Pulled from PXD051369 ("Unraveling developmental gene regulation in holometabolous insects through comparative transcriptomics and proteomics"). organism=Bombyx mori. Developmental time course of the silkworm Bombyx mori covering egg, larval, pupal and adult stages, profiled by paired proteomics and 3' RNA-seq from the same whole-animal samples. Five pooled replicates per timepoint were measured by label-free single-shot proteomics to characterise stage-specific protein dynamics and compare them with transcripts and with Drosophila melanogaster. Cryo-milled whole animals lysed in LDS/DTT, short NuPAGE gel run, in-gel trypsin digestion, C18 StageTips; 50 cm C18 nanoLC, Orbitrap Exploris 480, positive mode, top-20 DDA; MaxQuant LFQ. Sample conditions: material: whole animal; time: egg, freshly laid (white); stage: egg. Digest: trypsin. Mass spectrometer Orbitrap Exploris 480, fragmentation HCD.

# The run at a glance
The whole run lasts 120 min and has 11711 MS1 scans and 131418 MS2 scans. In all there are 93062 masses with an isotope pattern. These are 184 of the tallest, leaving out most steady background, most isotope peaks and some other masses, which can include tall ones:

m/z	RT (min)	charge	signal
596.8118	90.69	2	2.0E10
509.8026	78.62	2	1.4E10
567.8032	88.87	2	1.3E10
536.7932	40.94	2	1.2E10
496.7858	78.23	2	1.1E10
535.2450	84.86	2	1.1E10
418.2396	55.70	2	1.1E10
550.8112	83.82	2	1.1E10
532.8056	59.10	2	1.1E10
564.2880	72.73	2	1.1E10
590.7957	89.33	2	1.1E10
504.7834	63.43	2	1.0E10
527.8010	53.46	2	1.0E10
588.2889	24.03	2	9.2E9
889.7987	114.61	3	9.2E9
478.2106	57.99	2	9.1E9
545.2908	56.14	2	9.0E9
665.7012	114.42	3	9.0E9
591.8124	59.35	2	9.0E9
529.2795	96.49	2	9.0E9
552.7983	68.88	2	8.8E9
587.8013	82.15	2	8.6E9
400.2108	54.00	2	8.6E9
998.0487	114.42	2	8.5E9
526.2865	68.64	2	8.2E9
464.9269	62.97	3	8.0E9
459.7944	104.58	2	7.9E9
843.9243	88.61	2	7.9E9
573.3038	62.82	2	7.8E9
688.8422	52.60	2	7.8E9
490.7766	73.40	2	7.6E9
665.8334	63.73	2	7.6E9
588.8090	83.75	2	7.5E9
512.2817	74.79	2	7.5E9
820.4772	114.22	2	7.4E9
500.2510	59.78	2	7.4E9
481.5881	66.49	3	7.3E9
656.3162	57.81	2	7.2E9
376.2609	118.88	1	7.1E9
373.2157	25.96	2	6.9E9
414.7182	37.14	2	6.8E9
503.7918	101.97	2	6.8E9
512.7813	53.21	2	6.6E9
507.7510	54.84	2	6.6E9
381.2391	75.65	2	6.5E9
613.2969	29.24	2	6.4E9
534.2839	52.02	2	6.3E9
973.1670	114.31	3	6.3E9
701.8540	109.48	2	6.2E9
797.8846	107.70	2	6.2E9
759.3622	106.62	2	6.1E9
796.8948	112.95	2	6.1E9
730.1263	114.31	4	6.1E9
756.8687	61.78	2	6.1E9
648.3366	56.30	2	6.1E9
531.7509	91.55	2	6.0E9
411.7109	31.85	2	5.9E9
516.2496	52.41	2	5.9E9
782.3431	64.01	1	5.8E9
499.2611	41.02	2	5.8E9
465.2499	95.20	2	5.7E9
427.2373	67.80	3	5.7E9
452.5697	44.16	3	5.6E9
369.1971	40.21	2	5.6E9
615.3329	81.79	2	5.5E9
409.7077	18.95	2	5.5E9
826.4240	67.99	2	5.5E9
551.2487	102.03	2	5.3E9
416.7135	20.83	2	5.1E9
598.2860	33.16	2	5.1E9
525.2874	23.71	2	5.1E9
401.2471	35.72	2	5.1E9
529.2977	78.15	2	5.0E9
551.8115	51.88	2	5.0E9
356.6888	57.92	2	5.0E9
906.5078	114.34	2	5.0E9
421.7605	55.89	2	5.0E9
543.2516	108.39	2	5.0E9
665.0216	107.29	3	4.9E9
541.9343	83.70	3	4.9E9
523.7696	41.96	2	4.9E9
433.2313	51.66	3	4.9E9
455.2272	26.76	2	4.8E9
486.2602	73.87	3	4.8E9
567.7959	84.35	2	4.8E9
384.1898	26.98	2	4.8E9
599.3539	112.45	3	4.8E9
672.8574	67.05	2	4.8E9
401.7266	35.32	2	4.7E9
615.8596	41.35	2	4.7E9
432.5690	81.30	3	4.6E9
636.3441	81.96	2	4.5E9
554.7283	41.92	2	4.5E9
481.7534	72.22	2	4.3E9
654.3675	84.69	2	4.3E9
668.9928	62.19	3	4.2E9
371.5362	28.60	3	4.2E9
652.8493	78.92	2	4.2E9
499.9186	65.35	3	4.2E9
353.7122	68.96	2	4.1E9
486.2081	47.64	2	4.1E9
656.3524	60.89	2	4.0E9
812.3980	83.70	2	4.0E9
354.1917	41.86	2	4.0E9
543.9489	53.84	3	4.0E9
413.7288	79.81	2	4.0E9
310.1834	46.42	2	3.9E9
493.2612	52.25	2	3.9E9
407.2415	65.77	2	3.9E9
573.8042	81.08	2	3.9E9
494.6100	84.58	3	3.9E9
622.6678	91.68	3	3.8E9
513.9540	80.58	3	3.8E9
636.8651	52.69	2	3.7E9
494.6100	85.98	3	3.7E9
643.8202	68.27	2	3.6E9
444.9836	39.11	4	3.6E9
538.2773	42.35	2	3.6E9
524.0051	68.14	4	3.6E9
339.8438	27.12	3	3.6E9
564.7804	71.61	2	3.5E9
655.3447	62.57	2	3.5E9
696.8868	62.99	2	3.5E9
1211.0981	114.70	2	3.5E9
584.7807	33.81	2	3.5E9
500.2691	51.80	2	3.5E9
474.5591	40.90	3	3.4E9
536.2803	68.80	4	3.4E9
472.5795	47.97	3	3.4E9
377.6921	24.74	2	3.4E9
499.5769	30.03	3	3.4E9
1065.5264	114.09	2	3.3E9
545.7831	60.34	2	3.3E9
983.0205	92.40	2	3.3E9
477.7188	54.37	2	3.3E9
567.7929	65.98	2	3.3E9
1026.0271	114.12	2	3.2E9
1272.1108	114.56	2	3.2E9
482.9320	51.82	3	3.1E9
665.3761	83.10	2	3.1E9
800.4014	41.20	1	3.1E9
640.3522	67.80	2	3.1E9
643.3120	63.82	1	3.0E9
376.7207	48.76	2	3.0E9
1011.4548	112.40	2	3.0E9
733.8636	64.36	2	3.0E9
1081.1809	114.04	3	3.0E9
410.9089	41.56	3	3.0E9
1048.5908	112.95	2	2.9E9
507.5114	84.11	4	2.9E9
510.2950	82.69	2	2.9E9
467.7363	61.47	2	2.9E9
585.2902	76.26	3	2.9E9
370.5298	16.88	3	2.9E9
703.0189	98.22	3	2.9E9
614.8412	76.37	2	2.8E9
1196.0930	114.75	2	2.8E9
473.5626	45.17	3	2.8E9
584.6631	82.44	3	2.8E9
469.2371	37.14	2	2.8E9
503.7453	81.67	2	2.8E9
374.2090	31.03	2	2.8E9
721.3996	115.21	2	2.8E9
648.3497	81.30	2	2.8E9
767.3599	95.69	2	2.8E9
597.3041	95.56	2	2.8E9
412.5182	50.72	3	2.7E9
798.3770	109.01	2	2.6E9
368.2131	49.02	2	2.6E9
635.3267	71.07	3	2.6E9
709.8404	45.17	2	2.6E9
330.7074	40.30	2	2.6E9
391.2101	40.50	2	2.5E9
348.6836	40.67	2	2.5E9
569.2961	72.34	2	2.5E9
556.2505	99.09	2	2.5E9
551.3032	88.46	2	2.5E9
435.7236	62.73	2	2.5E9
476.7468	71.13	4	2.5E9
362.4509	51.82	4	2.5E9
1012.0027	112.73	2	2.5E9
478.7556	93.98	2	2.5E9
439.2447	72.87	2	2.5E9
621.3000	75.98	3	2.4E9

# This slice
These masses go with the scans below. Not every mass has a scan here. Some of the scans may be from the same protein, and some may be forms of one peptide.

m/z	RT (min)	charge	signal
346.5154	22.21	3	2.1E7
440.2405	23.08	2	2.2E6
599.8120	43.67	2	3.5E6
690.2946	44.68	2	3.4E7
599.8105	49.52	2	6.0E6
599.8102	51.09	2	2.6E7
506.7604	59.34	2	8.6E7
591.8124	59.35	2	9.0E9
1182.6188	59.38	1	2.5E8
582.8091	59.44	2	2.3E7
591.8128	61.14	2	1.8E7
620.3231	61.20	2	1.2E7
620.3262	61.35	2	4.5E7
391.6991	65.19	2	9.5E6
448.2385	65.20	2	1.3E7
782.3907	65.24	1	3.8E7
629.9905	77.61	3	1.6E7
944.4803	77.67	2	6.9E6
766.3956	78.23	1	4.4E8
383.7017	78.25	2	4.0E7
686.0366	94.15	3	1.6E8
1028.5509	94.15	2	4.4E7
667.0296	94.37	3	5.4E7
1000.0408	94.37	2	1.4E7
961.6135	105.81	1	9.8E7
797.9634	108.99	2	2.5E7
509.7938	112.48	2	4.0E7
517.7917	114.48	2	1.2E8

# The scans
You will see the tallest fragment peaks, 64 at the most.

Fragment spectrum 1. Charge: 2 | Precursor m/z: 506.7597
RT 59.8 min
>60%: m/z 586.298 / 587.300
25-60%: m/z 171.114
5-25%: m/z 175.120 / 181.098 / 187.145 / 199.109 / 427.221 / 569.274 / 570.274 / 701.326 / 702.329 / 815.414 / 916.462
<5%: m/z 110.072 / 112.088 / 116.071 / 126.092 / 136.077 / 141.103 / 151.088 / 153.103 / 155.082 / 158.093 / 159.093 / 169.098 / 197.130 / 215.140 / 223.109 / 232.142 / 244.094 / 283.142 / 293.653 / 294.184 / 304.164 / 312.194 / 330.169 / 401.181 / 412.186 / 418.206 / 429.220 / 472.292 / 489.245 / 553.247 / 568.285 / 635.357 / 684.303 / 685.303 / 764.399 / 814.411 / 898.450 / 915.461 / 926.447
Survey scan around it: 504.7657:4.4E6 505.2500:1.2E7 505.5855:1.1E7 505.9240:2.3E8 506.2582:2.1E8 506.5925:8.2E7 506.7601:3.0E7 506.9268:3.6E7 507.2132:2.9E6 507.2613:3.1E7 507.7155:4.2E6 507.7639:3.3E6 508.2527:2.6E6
Fragment matches: 112.088 [immonium R-NH3] | 141.103 [int. PA-CO] | 158.093 [y1-NH3] | 169.098 [int. PA] | 171.114 [a2] | 175.120 [y1] | 181.098 [b2-H2O] | 187.145 [int. TL-CO] | 197.130 [int. TL-H2O] | 199.109 [b2] | 215.140 [int. TL] | 244.094 [int. NE] | 283.142 [int. PAN] | 293.653 [y5++] | 294.184 [b3-H2O] | 304.164 [y2] | 312.194 [b3] | 330.169 [int. TLD] | 401.181 [y3-NH3] | 412.186 [int. PANE] | 418.206 [y3] | 427.221 [b4] | 489.245 [y4] | 568.285 [y5-H2O] | 569.274 [y5-NH3] | 586.298 [y5] | 684.303 [y6-NH3] | 701.326 [y6] | 814.411 [y7] | 915.461 [y8]
Interpretation: PTLDPANER [0.99]
From: Low molecular mass lipoprotein 4 (LP4, Q00801) (or a close relative)

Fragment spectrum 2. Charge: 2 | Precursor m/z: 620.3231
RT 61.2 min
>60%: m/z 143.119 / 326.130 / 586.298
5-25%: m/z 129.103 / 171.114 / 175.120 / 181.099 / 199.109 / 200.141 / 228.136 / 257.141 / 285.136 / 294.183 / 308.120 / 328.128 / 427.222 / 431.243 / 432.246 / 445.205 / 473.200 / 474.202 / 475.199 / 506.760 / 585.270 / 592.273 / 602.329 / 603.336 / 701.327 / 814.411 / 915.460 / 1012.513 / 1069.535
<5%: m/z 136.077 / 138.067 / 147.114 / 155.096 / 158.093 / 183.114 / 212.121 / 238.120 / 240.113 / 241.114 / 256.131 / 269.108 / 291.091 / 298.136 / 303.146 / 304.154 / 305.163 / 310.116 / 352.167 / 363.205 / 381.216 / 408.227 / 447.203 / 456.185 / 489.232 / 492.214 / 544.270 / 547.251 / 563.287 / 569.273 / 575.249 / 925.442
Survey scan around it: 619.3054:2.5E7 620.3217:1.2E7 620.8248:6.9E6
Relative to scan 1, this peptide measures about 227.13 Da heavier. Recurring here: scan 1's y1, y5, y6, y7 and y8.
Fragment matches: 143.119 [a1] | 158.093 [y1-NH3] | 171.114 [b1] | 175.120 [y1] | 181.099 [int. PT-H2O] | 199.109 [int. PT] | 200.141 [a2] | 228.136 [b2] | 238.120 [int. GPT-H2O] | 256.131 [int. GPT] | 285.136 [y5-NH3++] | 408.227 [b4-H2O] | 427.222 [int. PTLD] | 506.760 [y9++] | 569.273 [y5-NH3] | 586.298 [y5] | 701.327 [y6] | 814.411 [y7] | 915.460 [y8] | 1012.513 [y9] | 1069.535 [y10]
Interpretation: (+57.02)-LGPTLDPANER [0.85]; anything else [0.15]
From: Low molecular mass lipoprotein 4 (LP4, Q00801) (or a close relative)

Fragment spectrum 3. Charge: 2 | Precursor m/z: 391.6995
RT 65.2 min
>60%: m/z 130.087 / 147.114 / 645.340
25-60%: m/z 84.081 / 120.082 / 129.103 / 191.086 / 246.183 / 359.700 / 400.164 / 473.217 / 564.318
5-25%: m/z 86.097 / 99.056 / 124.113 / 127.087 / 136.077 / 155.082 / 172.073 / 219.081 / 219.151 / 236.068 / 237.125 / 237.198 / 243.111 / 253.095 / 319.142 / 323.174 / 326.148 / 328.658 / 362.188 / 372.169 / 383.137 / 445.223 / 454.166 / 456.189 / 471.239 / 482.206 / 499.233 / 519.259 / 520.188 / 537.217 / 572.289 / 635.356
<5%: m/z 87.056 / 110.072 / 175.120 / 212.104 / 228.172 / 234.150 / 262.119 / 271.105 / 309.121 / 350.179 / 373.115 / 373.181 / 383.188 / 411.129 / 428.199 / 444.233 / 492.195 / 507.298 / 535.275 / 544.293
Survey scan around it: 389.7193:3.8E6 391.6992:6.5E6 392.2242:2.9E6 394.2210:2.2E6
Fragment matches: 84.081 [immonium K-NH3] | 87.056 [immonium N] | 120.082 [immonium F] | 129.103 [y1-H2O] | 130.087 [y1-NH3] | 147.114 [y1] | 155.082 [b2-CH4SO] | 191.086 [a2] | 212.104 [b3-CH4SO] | 219.081 [b2] | 228.172 [y2-H2O] | 243.111 [int. AGN] | 246.183 [y2] | 319.142 [int. GNF] | 326.148 [b4-CH4SO] | 359.700 [p-CH4SO++] | 383.188 [p-NH3++] | 473.217 [b5-CH4SO] | 507.298 [y4] | 520.188 [b5-NH3] | 537.217 [b5] | 564.318 [y5] | 572.289 [b6-CH4SO] | 635.356 [y6]
Interpretation: M(+15.99)AGNFVK [0.99]
From: Low molecular mass lipoprotein 4 (LP4, Q00801) (or a close relative)

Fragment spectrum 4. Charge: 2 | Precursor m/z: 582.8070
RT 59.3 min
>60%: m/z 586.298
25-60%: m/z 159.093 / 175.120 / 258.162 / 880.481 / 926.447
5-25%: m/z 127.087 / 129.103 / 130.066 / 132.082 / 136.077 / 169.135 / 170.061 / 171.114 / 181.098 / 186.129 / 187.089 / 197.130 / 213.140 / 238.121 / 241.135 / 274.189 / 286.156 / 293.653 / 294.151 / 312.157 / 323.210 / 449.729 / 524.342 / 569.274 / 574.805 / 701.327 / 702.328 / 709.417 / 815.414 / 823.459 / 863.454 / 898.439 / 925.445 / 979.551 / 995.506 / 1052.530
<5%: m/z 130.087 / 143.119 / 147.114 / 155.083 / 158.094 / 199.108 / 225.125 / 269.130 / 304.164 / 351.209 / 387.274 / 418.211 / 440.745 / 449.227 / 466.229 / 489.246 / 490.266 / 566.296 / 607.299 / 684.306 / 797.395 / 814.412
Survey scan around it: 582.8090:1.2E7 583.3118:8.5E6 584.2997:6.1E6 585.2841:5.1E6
Relative to scan 2, this peptide measures about 75.03 Da lighter. Shared peaks include scan 2's y1, y5, y6 and y7.
Fragment matches: 143.119 [a2] | 158.094 [y1-NH3] | 171.114 [b2] | 175.120 [y1] | 238.121 [int. GPT(-18.01)] | 286.156 [y2-H2O] | 293.653 [y5++] | 304.164 [y2] | 312.157 [int. T(-18.01)LD] | 323.210 [a4] | 351.209 [b4] | 418.211 [y3] | 449.227 [y8++] | 489.246 [y4] | 569.274 [y5-NH3] | 586.298 [y5] | 684.306 [y6-NH3] | 701.327 [y6] | 814.412 [y7]
Interpretation: LGPT(-18.01)LDPANER [0.90]
From: Low molecular mass lipoprotein 4 (LP4, Q00801) (or a close relative)

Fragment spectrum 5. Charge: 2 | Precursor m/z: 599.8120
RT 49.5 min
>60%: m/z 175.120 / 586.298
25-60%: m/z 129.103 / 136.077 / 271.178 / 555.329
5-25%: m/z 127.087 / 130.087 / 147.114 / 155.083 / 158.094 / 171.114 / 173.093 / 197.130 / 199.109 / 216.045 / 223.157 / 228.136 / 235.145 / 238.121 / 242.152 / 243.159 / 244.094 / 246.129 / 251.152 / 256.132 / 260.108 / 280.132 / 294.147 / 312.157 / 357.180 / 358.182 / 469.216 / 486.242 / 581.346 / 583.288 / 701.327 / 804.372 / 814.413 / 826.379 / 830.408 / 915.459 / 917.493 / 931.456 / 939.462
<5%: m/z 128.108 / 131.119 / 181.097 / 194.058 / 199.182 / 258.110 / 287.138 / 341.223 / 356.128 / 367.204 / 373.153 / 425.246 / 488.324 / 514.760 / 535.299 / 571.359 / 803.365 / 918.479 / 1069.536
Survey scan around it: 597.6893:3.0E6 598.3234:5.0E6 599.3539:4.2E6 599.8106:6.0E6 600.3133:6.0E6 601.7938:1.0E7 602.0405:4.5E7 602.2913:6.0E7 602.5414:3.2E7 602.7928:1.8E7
Relative to scan 2, the neutral mass is about 41.02 Da lighter. The peaks in common include that scan's y1, y5, y6, y7 and y8.
Fragment matches: 158.094 [y1-NH3] | 171.114 [b2] | 175.120 [y1] | 287.138 [y2-NH3] | 367.204 [b4-H2O] | 514.760 [y9++] | 586.298 [y5] | 701.327 [y6] | 814.413 [y7] | 915.459 [y8]
Interpretation: LGP(+15.99)TLDPANER [0.70]; anything else [0.30]
From: Low molecular mass lipoprotein 4 (LP4, Q00801) (or a close relative), if the peptide is right

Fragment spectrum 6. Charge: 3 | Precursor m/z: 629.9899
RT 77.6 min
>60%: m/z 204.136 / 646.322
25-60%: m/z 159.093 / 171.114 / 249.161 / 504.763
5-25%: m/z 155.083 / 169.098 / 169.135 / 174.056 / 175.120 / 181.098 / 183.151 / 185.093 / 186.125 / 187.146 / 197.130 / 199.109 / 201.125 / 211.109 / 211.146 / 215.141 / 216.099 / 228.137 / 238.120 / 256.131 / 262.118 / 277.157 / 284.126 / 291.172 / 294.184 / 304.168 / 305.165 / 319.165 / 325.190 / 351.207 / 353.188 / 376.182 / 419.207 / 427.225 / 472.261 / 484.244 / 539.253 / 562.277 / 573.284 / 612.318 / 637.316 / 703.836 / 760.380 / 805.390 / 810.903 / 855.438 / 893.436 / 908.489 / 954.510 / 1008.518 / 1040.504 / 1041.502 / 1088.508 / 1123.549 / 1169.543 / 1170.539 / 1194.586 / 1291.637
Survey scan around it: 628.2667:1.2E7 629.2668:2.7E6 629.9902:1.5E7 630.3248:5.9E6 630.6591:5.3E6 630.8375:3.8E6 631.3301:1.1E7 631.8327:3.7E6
Fragment matches: 171.114 [b2] | 186.125 [y2-H2O] | 204.136 [y2] | 238.120 [int. GPT-H2O] | 256.131 [int. GPT] | 284.126 [int. DPA] | 319.165 [y3] | 351.207 [b4-H2O] | 353.188 [y7-H2O++] | 376.182 [y4] | 427.225 [int. PTLD] | 504.763 [y9++] | 539.253 [y5] | 562.277 [y10++] | 637.316 [y12-H2O++] | 646.322 [y12++] | 703.836 [y13++] | 760.380 [y14++] | 810.903 [y15++] | 1008.518 [y9] | 1123.549 [y10] | 1194.586 [y11] | 1291.637 [y12]
Interpretation: LGPTLDPAN(+0.98)ERLAYGDGK [0.99]
From: Low molecular mass lipoprotein 4 (LP4, Q00801) (or a close relative)

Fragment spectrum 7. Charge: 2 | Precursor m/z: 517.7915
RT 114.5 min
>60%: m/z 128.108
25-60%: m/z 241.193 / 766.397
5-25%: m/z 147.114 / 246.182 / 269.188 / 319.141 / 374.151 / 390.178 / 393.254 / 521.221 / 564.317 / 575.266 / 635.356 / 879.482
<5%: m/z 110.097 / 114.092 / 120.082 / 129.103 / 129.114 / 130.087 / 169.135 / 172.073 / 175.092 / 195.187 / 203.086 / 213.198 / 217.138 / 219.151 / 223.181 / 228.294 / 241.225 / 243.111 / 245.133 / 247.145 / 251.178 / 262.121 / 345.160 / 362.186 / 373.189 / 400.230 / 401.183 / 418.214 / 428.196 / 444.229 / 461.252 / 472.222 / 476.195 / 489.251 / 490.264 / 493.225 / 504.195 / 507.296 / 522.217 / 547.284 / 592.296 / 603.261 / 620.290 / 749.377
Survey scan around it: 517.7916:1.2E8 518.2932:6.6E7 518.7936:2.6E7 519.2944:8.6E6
Relative to scan 3, the neutral mass is about 252.18 Da heavier. Recurring here: that scan's y1, y2, y4, y5 and y6.
Fragment matches: 120.082 [immonium F] | 128.108 [a1] | 129.103 [y1-H2O] | 130.087 [y1-NH3] | 147.114 [y1] | 172.073 [int. GN] | 175.092 [int. MA-CO] | 203.086 [int. MA] | 217.138 [int. IM-CO] | 219.151 [int. FV-CO] | 241.193 [a2] | 243.111 [int. AGN] | 245.133 [int. IM] | 246.182 [y2] | 247.145 [int. FV] | 251.178 [b2-H2O] | 262.121 [int. NF] | 269.188 [b2] | 319.141 [int. GNF] | 374.151 [int. MAGN] | 390.178 [int. AGNF] | 393.254 [y3] | 400.230 [b3] | 418.214 [int. GNFV] | 490.264 [y4-NH3] | 507.296 [y4] | 564.317 [y5] | 635.356 [y6] | 749.377 [y7-NH3] | 766.397 [y7] | 879.482 [y8]
Interpretation: (+42.01)-LIMAGNFVK [0.85]; anything else [0.15]
From: Low molecular mass lipoprotein 4 (LP4, Q00801) (or a close relative)

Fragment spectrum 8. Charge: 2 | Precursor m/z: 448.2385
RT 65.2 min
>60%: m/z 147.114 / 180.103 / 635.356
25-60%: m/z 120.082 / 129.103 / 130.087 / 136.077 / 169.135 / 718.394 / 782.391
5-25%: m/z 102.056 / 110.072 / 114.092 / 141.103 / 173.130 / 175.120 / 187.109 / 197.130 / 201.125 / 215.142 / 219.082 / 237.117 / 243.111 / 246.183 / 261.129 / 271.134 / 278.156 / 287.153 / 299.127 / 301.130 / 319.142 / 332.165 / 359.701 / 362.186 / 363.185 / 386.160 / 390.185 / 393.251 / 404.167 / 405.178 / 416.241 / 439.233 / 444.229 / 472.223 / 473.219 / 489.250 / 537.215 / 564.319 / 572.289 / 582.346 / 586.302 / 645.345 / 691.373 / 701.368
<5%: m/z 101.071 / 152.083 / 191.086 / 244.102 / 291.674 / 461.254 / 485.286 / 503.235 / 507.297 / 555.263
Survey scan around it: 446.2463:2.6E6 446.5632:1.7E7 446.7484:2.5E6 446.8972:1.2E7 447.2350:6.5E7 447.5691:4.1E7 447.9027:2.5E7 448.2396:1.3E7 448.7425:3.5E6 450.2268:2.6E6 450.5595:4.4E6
Relative to scan 3, the neutral mass is about 113.08 Da heavier. Shared peaks include scan 3's y1, y2, y4, y5 and y6. Shifted by that mass: that scan's b2 to 332.165 (b3 here).
Fragment matches: 120.082 [immonium F] | 129.103 [y1-H2O] | 130.087 [y1-NH3] | 147.114 [y1] | 197.130 [b2-CH4SO] | 243.111 [int. AGN] | 246.183 [y2] | 261.129 [b2] | 319.142 [int. GNF] | 332.165 [b3] | 393.251 [y3] | 416.241 [p-CH4SO++] | 439.233 [p-H2O++] | 503.235 [b5] | 507.297 [y4] | 564.319 [y5] | 586.302 [b6-CH4SO] | 635.356 [y6] | 718.394 [y7-CH4SO] | 782.391 [y7]
Interpretation: IM(+15.99)AGNFVK [0.90]
From: Low molecular mass lipoprotein 4 (LP4, Q00801) (or a close relative)

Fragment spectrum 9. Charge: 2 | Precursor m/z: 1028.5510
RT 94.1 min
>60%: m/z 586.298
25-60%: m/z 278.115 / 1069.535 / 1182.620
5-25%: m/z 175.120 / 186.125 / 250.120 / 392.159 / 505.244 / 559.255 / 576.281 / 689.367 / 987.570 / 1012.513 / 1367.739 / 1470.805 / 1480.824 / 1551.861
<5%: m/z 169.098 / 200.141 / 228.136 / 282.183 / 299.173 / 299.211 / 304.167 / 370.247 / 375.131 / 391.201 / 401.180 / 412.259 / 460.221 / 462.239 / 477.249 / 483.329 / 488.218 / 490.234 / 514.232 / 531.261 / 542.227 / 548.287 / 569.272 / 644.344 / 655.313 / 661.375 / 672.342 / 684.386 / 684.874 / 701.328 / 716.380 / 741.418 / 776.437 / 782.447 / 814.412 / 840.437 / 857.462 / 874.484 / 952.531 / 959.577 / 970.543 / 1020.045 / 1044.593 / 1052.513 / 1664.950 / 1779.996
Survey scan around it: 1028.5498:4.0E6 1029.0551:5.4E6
Compared with scan 2, this peptide measures about 816.46 Da heavier. The peaks in common include that scan's y1, y5, y6, y7, y9 and y10. Moved by the same mass: that scan's b1 to 987.570 (b8 here), b2 to 1044.593 (b9 here).
Fragment matches: 169.098 [int. PA] | 175.120 [y1] | 200.141 [int. NL-CO] | 228.136 [int. NL] | 250.120 [a2] | 278.115 [b2] | 299.173 [int. NLA] | 299.211 [int. LK(+57.02)] | 304.167 [y2] | 370.247 [int. ALK(+57.02)] | 375.131 [b3-NH3] | 391.201 [int. YNL] | 392.159 [b3] | 401.180 [y3-NH3] | 412.259 [int. NLAL] | 462.239 [int. YNLA] | 477.249 [a4] | 483.329 [int. LALK(+57.02)] | 488.218 [b4-NH3] | 505.244 [b4] | 548.287 [a5] | 559.255 [b5-NH3] | 569.272 [y5-NH3] | 576.281 [b5] | 586.298 [y5] | 661.375 [a6] | 672.342 [b6-NH3] | 689.367 [b6] | 701.328 [y6] | 776.437 [y14++] | 814.412 [y7] | 857.462 [b7-NH3] | 874.484 [b7] | 959.577 [a8] | 970.543 [b8-NH3] | 987.570 [b8] | 1012.513 [y9] | 1020.045 [p-NH3++] | 1044.593 [b9] | 1052.513 [y10-NH3] | 1069.535 [y10] | 1182.620 [y11] | 1367.739 [y12] | 1470.805 [b13] | 1480.824 [y13] | 1551.861 [y14] | 1664.950 [y15]
Interpretation: NYNLALK(+57.02)LGPTLDPANER [0.90]
From: Low molecular mass lipoprotein 4 (LP4, Q00801) (or a close relative)

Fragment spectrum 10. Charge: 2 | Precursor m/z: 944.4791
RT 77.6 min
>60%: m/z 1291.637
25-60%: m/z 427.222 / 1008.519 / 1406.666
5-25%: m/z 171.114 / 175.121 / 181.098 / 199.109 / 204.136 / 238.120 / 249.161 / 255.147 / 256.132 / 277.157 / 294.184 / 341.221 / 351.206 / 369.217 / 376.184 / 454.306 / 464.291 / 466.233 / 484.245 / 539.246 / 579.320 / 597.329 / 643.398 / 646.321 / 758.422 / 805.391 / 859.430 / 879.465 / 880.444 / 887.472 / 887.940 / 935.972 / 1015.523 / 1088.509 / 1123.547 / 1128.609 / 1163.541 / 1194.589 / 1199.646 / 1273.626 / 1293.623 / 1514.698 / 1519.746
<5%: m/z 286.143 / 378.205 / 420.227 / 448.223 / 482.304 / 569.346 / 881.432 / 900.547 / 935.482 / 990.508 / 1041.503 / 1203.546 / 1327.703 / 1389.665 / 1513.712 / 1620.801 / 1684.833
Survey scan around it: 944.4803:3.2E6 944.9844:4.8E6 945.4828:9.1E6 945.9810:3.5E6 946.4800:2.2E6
Same neutral mass as scan 6, at another charge and at about the same time. The peaks in common include that scan's y2, y4, y5, y9, y10, y11, y12 and y12++.
Fragment matches: 171.114 [b2] | 181.098 [int. PT-H2O] | 199.109 [int. PT] | 204.136 [y2] | 238.120 [int. GPT-H2O] | 256.132 [int. GPT] | 341.221 [a4] | 351.206 [b4-H2O] | 369.217 [b4] | 376.184 [y4] | 427.222 [int. PTLD] | 454.306 [a5] | 464.291 [b5-H2O] | 482.304 [b5] | 539.246 [y5] | 579.320 [b6-H2O] | 597.329 [b6] | 646.321 [y12++] | 859.430 [y16++] | 880.444 [b9] | 887.940 [y17++] | 935.482 [p-H2O++] | 935.972 [p-NH3++] | 990.508 [y9-H2O] | 1008.519 [y9] | 1123.547 [y10] | 1194.589 [y11] | 1273.626 [y12-H2O] | 1291.637 [y12] | 1406.666 [y13] | 1519.746 [y14] | 1620.801 [y15] | 1684.833 [b16]
Interpretation: LGPTLDPAN(+0.98)ERLAYGDGK [0.90]
From: Low molecular mass lipoprotein 4 (LP4, Q00801) (or a close relative)

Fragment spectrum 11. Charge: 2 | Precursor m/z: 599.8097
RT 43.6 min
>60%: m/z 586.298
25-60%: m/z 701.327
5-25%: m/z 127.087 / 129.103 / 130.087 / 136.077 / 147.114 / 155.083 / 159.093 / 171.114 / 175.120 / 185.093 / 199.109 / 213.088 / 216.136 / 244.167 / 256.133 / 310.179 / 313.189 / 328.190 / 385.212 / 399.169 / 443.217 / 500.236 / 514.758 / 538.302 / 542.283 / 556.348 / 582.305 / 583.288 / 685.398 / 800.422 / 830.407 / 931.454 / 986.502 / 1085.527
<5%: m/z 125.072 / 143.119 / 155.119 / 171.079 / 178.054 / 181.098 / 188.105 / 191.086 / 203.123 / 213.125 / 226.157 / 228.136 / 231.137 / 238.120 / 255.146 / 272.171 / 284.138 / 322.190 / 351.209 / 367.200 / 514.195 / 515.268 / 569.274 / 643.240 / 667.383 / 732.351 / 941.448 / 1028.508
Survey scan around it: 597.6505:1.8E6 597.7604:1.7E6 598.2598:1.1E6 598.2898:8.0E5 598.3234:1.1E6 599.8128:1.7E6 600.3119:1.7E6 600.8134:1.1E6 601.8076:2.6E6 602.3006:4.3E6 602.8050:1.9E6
Fragment matches: no ion series assigned
Interpretation: unidentified

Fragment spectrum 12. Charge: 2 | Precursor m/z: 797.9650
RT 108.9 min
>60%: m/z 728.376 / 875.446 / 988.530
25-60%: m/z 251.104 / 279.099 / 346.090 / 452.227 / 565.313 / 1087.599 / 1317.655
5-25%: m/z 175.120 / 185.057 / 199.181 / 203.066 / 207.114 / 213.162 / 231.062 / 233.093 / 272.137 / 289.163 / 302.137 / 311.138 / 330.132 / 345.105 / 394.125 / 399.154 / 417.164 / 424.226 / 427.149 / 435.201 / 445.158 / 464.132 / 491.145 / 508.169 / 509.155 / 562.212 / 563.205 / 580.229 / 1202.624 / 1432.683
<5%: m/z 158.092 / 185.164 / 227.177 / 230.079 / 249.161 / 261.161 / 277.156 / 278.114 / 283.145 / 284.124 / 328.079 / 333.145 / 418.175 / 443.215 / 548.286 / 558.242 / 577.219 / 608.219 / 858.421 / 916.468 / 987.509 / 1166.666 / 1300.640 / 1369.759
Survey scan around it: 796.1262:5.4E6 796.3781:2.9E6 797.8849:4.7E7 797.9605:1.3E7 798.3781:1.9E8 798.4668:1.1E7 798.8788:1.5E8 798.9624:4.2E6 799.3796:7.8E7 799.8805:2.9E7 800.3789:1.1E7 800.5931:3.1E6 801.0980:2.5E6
Fragment matches: no ion series assigned
Interpretation: no reliable match

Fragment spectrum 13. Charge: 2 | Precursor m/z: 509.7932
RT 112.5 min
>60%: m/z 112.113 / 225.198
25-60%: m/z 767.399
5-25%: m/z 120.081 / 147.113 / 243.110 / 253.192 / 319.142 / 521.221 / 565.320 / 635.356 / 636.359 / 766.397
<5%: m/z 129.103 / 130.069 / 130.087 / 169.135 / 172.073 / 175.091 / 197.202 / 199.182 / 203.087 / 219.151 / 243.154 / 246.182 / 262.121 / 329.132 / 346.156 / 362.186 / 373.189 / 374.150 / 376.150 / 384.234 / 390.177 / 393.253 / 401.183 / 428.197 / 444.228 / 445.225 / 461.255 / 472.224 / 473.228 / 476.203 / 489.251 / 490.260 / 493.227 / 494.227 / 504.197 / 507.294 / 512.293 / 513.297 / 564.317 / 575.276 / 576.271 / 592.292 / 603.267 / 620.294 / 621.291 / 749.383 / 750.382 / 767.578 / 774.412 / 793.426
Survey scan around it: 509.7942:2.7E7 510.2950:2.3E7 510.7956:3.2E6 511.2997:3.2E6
Compared with scan 7, this peptide measures about 16.00 Da lighter. The peaks in common include scan 7's y1, y2, y3, y4, y5, y6 and y7. Moved by the same mass: that scan's b2 to 253.192, b3 to 384.234.
Fragment matches: 112.113 [a1] | 120.081 [immonium F] | 129.103 [y1-H2O] | 130.087 [y1-NH3] | 147.113 [y1] | 172.073 [int. GN] | 175.091 [int. MA-CO] | 203.087 [int. MA] | 225.198 [a2] | 243.110 [int. AGN] | 246.182 [y2] | 253.192 [b2] | 262.121 [int. NF] | 319.142 [int. GNF] | 374.150 [int. MAGN] | 384.234 [b3] | 390.177 [int. AGNF] | 393.253 [y3] | 507.294 [y4] | 512.293 [b5] | 564.317 [y5] | 635.356 [y6] | 766.397 [y7]
Interpretation: (+26.02)-LIMAGNFVK [0.90]
From: Low molecular mass lipoprotein 4 (LP4, Q00801) (or a close relative)

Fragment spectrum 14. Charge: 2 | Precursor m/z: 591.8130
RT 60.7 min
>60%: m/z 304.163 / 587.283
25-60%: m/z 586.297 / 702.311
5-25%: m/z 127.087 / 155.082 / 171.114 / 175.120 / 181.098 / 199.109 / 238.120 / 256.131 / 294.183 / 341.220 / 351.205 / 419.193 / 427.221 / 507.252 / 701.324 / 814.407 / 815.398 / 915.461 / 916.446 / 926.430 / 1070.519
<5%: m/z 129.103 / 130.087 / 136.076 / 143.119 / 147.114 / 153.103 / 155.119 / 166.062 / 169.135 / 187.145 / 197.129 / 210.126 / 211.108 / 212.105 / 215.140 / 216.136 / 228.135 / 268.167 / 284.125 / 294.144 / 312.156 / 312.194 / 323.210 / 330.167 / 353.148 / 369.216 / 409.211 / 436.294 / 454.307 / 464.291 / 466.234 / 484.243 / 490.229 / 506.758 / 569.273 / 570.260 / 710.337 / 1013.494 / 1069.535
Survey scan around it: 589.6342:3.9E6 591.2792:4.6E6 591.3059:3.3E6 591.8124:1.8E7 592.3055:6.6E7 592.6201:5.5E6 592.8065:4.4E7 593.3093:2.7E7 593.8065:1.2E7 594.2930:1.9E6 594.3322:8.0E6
Against scan 2, this peptide measures about 57.02 Da lighter. Shared peaks include scan 2's y1, y5, y6, y7, y8, y9++ and y10. Moved by the same mass: scan 2's b2 to 171.114.
Fragment matches: 143.119 [a2] | 153.103 [b2-H2O] | 171.114 [b2] | 175.120 [y1] | 238.120 [int. GPT-H2O] | 256.131 [int. GPT] | 268.167 [b3] | 284.125 [int. DPA] | 294.183 [int. PTL-H2O] | 304.163 [y2] | 312.156 [int. TLD-H2O] | 312.194 [int. PTL] | 330.167 [int. TLD] | 341.220 [a4] | 351.205 [b4-H2O] | 369.216 [b4] | 427.221 [int. PTLD] | 464.291 [b5-H2O] | 506.758 [y9++] | 569.273 [y5-NH3] | 586.297 [y5] | 701.324 [y6] | 814.407 [y7] | 915.461 [y8] | 1069.535 [y10]
Interpretation: LGPTLDPANER [0.99]
From: Low molecular mass lipoprotein 4 (LP4, Q00801) (or a close relative)

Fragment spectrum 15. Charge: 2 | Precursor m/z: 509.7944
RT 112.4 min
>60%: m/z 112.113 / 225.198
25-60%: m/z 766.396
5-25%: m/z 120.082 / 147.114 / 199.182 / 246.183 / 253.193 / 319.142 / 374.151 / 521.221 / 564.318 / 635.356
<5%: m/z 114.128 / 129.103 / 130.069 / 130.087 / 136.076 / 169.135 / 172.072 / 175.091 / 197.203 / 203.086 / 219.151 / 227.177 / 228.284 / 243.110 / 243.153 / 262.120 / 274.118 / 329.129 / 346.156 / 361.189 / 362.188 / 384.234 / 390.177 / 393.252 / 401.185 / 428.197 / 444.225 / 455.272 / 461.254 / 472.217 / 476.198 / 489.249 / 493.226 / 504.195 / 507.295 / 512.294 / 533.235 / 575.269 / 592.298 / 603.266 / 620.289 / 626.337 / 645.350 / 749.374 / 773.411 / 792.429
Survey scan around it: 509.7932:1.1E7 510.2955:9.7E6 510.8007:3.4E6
Same precursor as scan 13 and at about the same time. Shared peaks include scan 13's b5, y1, y2, y3, y4, y5, y6 and y7.
Fragment matches: 112.113 [a1] | 120.082 [immonium F] | 129.103 [y1-H2O] | 130.087 [y1-NH3] | 147.114 [y1] | 172.072 [int. GN] | 175.091 [int. MA-CO] | 203.086 [int. MA] | 225.198 [a2] | 243.110 [int. AGN] | 246.183 [y2] | 253.193 [b2] | 262.120 [int. NF] | 319.142 [int. GNF] | 361.189 [int. NFV] | 374.151 [int. MAGN] | 384.234 [b3] | 390.177 [int. AGNF] | 393.252 [y3] | 455.272 [b4] | 507.295 [y4] | 512.294 [b5] | 564.318 [y5] | 626.337 [b6] | 635.356 [y6] | 749.374 [y7-NH3] | 766.396 [y7] | 773.411 [b7]
Interpretation: (+26.02)-LIMAGNFVK [0.85]; anything else [0.15]
From: Low molecular mass lipoprotein 4 (LP4, Q00801) (or a close relative)

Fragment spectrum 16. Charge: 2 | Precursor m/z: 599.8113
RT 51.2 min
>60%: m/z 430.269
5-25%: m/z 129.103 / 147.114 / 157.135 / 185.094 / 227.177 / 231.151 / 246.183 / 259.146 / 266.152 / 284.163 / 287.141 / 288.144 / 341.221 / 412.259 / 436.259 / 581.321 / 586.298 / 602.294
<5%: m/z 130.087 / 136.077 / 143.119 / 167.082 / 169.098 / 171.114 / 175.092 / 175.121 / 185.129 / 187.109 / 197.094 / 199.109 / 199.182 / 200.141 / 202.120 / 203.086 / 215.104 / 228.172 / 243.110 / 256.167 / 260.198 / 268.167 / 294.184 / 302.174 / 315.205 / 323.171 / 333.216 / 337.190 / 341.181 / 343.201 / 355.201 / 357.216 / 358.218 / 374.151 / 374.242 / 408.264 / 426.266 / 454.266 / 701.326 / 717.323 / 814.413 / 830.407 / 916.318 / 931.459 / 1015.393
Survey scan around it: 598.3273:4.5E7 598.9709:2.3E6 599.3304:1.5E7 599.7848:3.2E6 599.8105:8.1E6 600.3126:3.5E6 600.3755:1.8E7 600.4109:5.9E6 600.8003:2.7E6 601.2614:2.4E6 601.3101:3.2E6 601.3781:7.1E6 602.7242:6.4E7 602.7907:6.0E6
Fragment matches: 143.119 [a2] | 171.114 [b2] | 175.121 [y1] | 268.167 [b3] | 287.141 [y2-NH3] | 602.294 [y5] | 717.323 [y6] | 830.407 [y7] | 931.459 [y8]
Interpretation: LGPTLDP(+15.99)ANER [0.35]; anything else [0.65]
From: Low molecular mass lipoprotein 4 (LP4, Q00801) (or a close relative), if the peptide is right

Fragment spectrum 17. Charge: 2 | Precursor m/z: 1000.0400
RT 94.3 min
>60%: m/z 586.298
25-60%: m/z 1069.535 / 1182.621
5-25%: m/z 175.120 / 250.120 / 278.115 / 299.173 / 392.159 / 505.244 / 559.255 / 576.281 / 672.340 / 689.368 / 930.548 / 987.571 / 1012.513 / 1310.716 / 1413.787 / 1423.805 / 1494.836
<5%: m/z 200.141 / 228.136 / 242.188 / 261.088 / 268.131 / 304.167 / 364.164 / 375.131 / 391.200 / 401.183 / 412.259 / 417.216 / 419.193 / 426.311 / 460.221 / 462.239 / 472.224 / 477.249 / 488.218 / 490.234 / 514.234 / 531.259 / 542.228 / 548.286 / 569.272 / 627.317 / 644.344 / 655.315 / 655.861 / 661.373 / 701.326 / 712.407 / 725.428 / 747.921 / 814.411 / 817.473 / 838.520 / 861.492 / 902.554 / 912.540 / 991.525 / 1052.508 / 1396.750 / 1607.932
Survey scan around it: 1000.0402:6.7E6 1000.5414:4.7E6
Compared with scan 9, the neutral mass is about 57.02 Da lighter. Recurring here: that scan's y1, y2, y5, y6, y7, y9, y10 and y11. Shifted by that mass: scan 9's b8 to 930.548, b9 to 987.571, b13 to 1413.787, y12 to 1310.716, y13 to 1423.805.
Fragment matches: 175.120 [y1] | 200.141 [int. NL-CO] | 228.136 [int. NL] | 242.188 [int. LK] | 250.120 [a2] | 261.088 [b2-NH3] | 278.115 [b2] | 299.173 [int. NLA] | 304.167 [y2] | 364.164 [a3] | 375.131 [b3-NH3] | 391.200 [int. YNL] | 392.159 [b3] | 401.183 [y3-NH3] | 412.259 [int. NLAL] | 426.311 [int. LALK] | 462.239 [int. YNLA] | 472.224 [y4-NH3] | 477.249 [a4] | 488.218 [b4-NH3] | 505.244 [b4] | 548.286 [a5] | 559.255 [b5-NH3] | 569.272 [y5-NH3] | 576.281 [b5] | 586.298 [y5] | 655.861 [y12++] | 661.373 [a6] | 672.340 [b6-NH3] | 689.368 [b6] | 701.326 [y6] | 712.407 [y13++] | 747.921 [y14++] | 814.411 [y7] | 861.492 [y16++] | 902.554 [a8] | 912.540 [b8-H2O] | 930.548 [b8] | 987.571 [b9] | 991.525 [p-NH3++] | 1012.513 [y9] | 1052.508 [y10-NH3] | 1069.535 [y10] | 1182.621 [y11] | 1310.716 [y12] | 1396.750 [b13-NH3] | 1413.787 [b13] | 1423.805 [y13] | 1494.836 [y14] | 1607.932 [y15]
Interpretation: NYNLALKLGPTLDPANER [0.99]
From: Low molecular mass lipoprotein 4 (LP4, Q00801) (or a close relative)

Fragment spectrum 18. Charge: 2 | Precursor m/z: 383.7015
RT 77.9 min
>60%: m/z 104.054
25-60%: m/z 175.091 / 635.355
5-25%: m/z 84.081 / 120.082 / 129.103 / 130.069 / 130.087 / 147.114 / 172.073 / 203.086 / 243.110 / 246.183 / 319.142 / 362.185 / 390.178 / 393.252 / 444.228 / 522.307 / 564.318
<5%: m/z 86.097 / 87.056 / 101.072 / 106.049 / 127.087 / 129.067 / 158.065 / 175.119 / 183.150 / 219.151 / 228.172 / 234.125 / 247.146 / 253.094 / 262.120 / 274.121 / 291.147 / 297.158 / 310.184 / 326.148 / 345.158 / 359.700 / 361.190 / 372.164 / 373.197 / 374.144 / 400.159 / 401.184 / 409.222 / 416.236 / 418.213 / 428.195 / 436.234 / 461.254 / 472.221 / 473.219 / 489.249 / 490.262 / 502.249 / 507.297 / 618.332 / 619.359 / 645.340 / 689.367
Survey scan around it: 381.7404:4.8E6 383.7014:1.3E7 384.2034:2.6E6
Relative to scan 3, the neutral mass is about 16.00 Da lighter. Shared peaks include that scan's y1, y2, y4, y5 and y6. Moved by the same mass: that scan's b2 to 203.086.
Fragment matches: 84.081 [immonium K-NH3] | 87.056 [immonium N] | 101.072 [int. AG-CO] | 104.054 [immonium M] | 120.082 [immonium F] | 129.067 [int. AG] | 129.103 [y1-H2O] | 130.087 [y1-NH3] | 147.114 [y1] | 172.073 [int. GN] | 175.091 [a2] | 203.086 [b2] | 219.151 [int. FV-CO] | 228.172 [y2-H2O] | 234.125 [int. NF-CO] | 243.110 [int. AGN] | 246.183 [y2] | 247.146 [int. FV] | 262.120 [int. NF] | 319.142 [int. GNF] | 361.190 [int. NFV] | 390.178 [int. AGNF] | 393.252 [y3] | 418.213 [int. GNFV] | 507.297 [y4] | 564.318 [y5] | 618.332 [y6-NH3] | 635.355 [y6]
Interpretation: MAGNFVK [0.99]
From: Low molecular mass lipoprotein 4 (LP4, Q00801) (or a close relative)

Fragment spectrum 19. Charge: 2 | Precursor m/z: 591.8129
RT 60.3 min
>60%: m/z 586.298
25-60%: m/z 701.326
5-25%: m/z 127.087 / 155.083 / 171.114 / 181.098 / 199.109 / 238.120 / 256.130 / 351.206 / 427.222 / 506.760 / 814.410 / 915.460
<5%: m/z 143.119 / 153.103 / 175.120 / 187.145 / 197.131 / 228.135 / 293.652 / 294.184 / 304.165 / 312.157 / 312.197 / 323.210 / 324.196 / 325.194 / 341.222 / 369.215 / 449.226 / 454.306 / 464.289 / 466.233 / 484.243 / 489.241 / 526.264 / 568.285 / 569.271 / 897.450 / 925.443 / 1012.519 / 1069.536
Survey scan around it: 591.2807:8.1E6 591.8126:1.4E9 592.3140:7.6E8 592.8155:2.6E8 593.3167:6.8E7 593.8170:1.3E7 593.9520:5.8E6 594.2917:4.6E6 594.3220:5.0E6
The same precursor as scan 14 and at about the same time. The peaks in common include scan 14's y1, y2, y5, y6, y7, y8, y9++ and y10.
Fragment matches: 127.087 [int. GP-CO] | 143.119 [a2] | 153.103 [b2-H2O] | 155.083 [int. GP] | 171.114 [b2] | 175.120 [y1] | 181.098 [int. PT-H2O] | 199.109 [int. PT] | 238.120 [int. GPT-H2O] | 256.130 [int. GPT] | 293.652 [y5++] | 304.165 [y2] | 341.222 [a4] | 351.206 [b4-H2O] | 369.215 [b4] | 427.222 [int. PTLD] | 449.226 [y8-H2O++] | 464.289 [b5-H2O] | 489.241 [y4] | 506.760 [y9++] | 526.264 [y10-H2O++] | 568.285 [y5-H2O] | 569.271 [y5-NH3] | 586.298 [y5] | 701.326 [y6] | 814.410 [y7] | 897.450 [y8-H2O] | 915.460 [y8] | 1012.519 [y9] | 1069.536 [y10]
Interpretation: LGPTLDPANER [0.99]
From: Low molecular mass lipoprotein 4 (LP4, Q00801) (or a close relative)

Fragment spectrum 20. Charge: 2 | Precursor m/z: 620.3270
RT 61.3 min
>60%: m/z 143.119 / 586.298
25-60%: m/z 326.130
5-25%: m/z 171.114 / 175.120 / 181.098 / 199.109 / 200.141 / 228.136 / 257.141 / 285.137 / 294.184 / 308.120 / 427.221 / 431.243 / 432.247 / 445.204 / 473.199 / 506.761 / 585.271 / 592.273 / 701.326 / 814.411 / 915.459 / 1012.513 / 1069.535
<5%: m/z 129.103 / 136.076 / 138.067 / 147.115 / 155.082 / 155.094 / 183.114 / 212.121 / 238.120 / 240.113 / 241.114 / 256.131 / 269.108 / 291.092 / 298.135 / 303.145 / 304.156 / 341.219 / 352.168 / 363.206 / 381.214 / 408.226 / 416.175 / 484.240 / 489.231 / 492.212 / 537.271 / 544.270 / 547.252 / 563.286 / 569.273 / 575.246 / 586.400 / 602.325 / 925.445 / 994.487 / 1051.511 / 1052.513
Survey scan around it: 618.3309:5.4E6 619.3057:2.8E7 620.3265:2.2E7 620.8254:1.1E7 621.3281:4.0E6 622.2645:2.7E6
Same precursor as scan 2 and at about the same time. The peaks in common include that scan's y1, y5, y6, y7, y8, y9, y9++ and y10.
Fragment matches: 143.119 [a1] | 155.082 [int. GP] | 171.114 [b1] | 175.120 [y1] | 181.098 [int. PT-H2O] | 199.109 [int. PT] | 200.141 [a2] | 228.136 [b2] | 238.120 [int. GPT-H2O] | 256.131 [int. GPT] | 285.137 [y5-NH3++] | 408.226 [b4-H2O] | 427.221 [int. PTLD] | 506.761 [y9++] | 569.273 [y5-NH3] | 586.298 [y5] | 701.326 [y6] | 814.411 [y7] | 915.459 [y8] | 1012.513 [y9] | 1052.513 [y10-NH3] | 1069.535 [y10]
Interpretation: (+57.02)-LGPTLDPANER [0.80]; anything else [0.20]
From: Low molecular mass lipoprotein 4 (LP4, Q00801) (or a close relative), if the peptide is right

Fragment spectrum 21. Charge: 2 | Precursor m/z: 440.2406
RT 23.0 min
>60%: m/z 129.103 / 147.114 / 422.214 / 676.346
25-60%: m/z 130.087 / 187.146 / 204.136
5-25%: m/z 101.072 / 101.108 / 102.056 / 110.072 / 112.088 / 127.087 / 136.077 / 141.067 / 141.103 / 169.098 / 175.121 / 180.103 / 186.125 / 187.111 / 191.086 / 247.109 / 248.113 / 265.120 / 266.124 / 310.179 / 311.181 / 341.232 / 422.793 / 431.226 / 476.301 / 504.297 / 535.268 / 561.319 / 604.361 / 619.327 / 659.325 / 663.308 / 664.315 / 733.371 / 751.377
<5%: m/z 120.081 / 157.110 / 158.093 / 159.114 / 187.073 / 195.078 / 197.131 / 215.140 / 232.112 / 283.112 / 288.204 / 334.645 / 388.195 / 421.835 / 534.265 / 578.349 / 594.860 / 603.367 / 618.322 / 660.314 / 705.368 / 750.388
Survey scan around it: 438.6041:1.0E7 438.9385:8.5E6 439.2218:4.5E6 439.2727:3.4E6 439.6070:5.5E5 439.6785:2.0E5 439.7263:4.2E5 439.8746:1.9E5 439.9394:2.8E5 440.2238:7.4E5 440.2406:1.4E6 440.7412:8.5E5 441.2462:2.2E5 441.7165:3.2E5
Fragment matches: 101.108 [immonium K] | 112.088 [immonium R-NH3] | 129.103 [y1-H2O] | 130.087 [y1-NH3] | 136.077 [immonium Y] | 147.114 [y1] | 186.125 [y2-H2O] | 187.111 [y2-NH3] | 204.136 [y2] | 341.232 [b3] | 476.301 [a4] | 504.297 [b4] | 561.319 [b5] | 659.325 [b6-NH3] | 676.346 [b6] | 705.368 [y7-H2O] | 733.371 [b7]
Interpretation: RLAYGDGK [0.75]; RIAYGDGK [0.20]
From: Low molecular mass lipoprotein 4 (LP4, Q00801) (or a close relative)

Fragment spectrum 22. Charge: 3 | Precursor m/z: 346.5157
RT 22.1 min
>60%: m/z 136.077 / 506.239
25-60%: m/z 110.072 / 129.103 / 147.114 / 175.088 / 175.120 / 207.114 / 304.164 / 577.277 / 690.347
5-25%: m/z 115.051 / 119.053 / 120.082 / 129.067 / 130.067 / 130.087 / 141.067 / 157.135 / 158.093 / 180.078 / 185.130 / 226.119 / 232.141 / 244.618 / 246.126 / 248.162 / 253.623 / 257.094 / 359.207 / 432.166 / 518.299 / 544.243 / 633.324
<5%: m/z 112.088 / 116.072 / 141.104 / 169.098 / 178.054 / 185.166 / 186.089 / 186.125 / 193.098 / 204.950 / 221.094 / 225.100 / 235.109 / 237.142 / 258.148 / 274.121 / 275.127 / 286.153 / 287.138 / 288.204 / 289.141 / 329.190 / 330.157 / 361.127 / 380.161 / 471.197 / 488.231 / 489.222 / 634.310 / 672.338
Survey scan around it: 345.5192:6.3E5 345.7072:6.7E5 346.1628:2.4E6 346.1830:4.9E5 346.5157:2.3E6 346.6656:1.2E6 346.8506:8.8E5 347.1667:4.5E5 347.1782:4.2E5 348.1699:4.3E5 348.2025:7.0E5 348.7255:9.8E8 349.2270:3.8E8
Fragment matches: 129.103 [y1-H2O] | 130.067 [y2-NH3++] | 130.087 [y1-NH3] | 136.077 [immonium Y] | 147.114 [y1] | 157.135 [a2] | 185.130 [b2] | 258.148 [y2-H2O] | 518.299 [y4] | 633.324 [y5] | 672.338 [y6-H2O] | 690.347 [y6]
Interpretation: LAYGDGK(+57.02)EK [0.70]; anything else [0.30]
From: Low molecular mass lipoprotein 4 (LP4, Q00801) (or a close relative), if the peptide is right

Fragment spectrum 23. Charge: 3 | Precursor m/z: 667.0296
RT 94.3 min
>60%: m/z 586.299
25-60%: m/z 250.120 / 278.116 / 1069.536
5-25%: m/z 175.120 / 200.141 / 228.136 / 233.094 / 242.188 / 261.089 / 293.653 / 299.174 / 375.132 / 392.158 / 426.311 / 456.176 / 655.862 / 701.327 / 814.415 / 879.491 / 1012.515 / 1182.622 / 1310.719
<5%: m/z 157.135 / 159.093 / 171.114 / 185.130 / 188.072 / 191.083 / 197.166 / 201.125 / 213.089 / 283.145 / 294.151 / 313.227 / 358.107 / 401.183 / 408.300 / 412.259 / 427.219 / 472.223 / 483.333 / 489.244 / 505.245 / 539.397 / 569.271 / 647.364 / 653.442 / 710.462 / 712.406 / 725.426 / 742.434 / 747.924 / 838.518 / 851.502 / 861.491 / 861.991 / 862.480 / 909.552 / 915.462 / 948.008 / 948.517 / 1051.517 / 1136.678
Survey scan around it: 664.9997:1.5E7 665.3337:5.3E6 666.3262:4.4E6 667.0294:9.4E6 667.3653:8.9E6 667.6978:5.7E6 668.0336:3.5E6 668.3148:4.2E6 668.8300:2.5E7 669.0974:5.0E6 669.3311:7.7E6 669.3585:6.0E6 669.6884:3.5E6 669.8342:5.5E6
Same neutral mass as scan 17, at another charge and at about the same time. Recurring here: scan 17's y9, y10, y11, y12, y12++, y13++, y14++ and y16++.
Fragment matches: 157.135 [int. LA-CO] | 171.114 [int. LG] | 175.120 [y1] | 185.130 [int. LA] | 200.141 [int. NL-CO] | 213.089 [int. DP] | 228.136 [int. NL] | 242.188 [int. LK] | 250.120 [a2] | 261.089 [b2-NH3] | 278.116 [b2] | 283.145 [int. PAN] | 293.653 [y5++] | 299.174 [int. NLA] | 313.227 [int. ALK] | 375.132 [b3-NH3] | 392.158 [b3] | 401.183 [y3-NH3] | 412.259 [int. NLAL] | 426.311 [int. LALK] | 427.219 [int. PTLD] | 472.223 [y4-NH3] | 489.244 [y4] | 505.245 [b4] | 569.271 [y5-NH3] | 586.299 [y5] | 655.862 [y12++] | 701.327 [y6] | 712.406 [y13++] | 747.924 [y14++] | 814.415 [y7] | 861.491 [y16++] | 861.991 [y16++ M+1] | 915.462 [y8] | 1012.515 [y9] | 1051.517 [y10-H2O] | 1069.536 [y10] | 1182.622 [y11] | 1310.719 [y12]
Interpretation: NYNLALKLGPTLDPANER [0.99]
From: Low molecular mass lipoprotein 4 (LP4, Q00801) (or a close relative)

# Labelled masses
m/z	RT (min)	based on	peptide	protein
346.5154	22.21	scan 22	LAYGDGK(+57.02)EK (uncertain)	LP4 (or a close relative), if the peptide is right
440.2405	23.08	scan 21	RLAYGDGK (I or L uncertain)	LP4 (or a close relative)
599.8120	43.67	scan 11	unlabelled	-
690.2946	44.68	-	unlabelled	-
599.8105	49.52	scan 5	LGP(+15.99)TLDPANER (uncertain)	LP4 (or a close relative), if the peptide is right
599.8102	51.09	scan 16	LGPTLDP(+15.99)ANER (only a guess)	LP4 (or a close relative), if the peptide is right
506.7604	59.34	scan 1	PTLDPANER	LP4 (or a close relative)
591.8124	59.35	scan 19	LGPTLDPANER	LP4 (or a close relative)
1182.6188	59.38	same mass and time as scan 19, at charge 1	LGPTLDPANER	LP4 (or a close relative)
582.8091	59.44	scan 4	LGPT(-18.01)LDPANER	LP4 (or a close relative)
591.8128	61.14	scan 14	LGPTLDPANER	LP4 (or a close relative)
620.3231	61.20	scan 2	(+57.02)-LGPTLDPANER	LP4 (or a close relative)
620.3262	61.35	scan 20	(+57.02)-LGPTLDPANER (uncertain)	LP4 (or a close relative), if the peptide is right
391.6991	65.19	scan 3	M(+15.99)AGNFVK	LP4 (or a close relative)
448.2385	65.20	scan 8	IM(+15.99)AGNFVK	LP4 (or a close relative)
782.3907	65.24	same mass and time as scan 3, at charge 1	M(+15.99)AGNFVK	LP4 (or a close relative)
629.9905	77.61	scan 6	LGPTLDPAN(+0.98)ERLAYGDGK	LP4 (or a close relative)
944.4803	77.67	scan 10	LGPTLDPAN(+0.98)ERLAYGDGK	LP4 (or a close relative)
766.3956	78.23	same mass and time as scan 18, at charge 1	MAGNFVK	LP4 (or a close relative)
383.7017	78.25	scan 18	MAGNFVK	LP4 (or a close relative)
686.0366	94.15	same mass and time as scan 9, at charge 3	NYNLALK(+57.02)LGPTLDPANER	LP4 (or a close relative)
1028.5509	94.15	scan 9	NYNLALK(+57.02)LGPTLDPANER	LP4 (or a close relative)
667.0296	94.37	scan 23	NYNLALKLGPTLDPANER	LP4 (or a close relative)
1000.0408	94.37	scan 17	NYNLALKLGPTLDPANER	LP4 (or a close relative)
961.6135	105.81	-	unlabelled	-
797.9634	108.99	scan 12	unlabelled	-
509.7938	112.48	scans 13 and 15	(+26.02)-LIMAGNFVK	LP4 (or a close relative)
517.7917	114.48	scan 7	(+42.01)-LIMAGNFVK	LP4 (or a close relative)

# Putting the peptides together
- Scans 1, 2, 3, 4, 6, 7, 8, 9, 10, 13, 14, 15, 17, 18, 19, 21 and 23: 8 peptides of Low molecular mass lipoprotein 4 (LP4, Q00801). These scans cover residues 106-114 and 119-143 of its 263 residues. Each could also come from a close relative. Scans 5, 16, 20 and 22 may belong here too.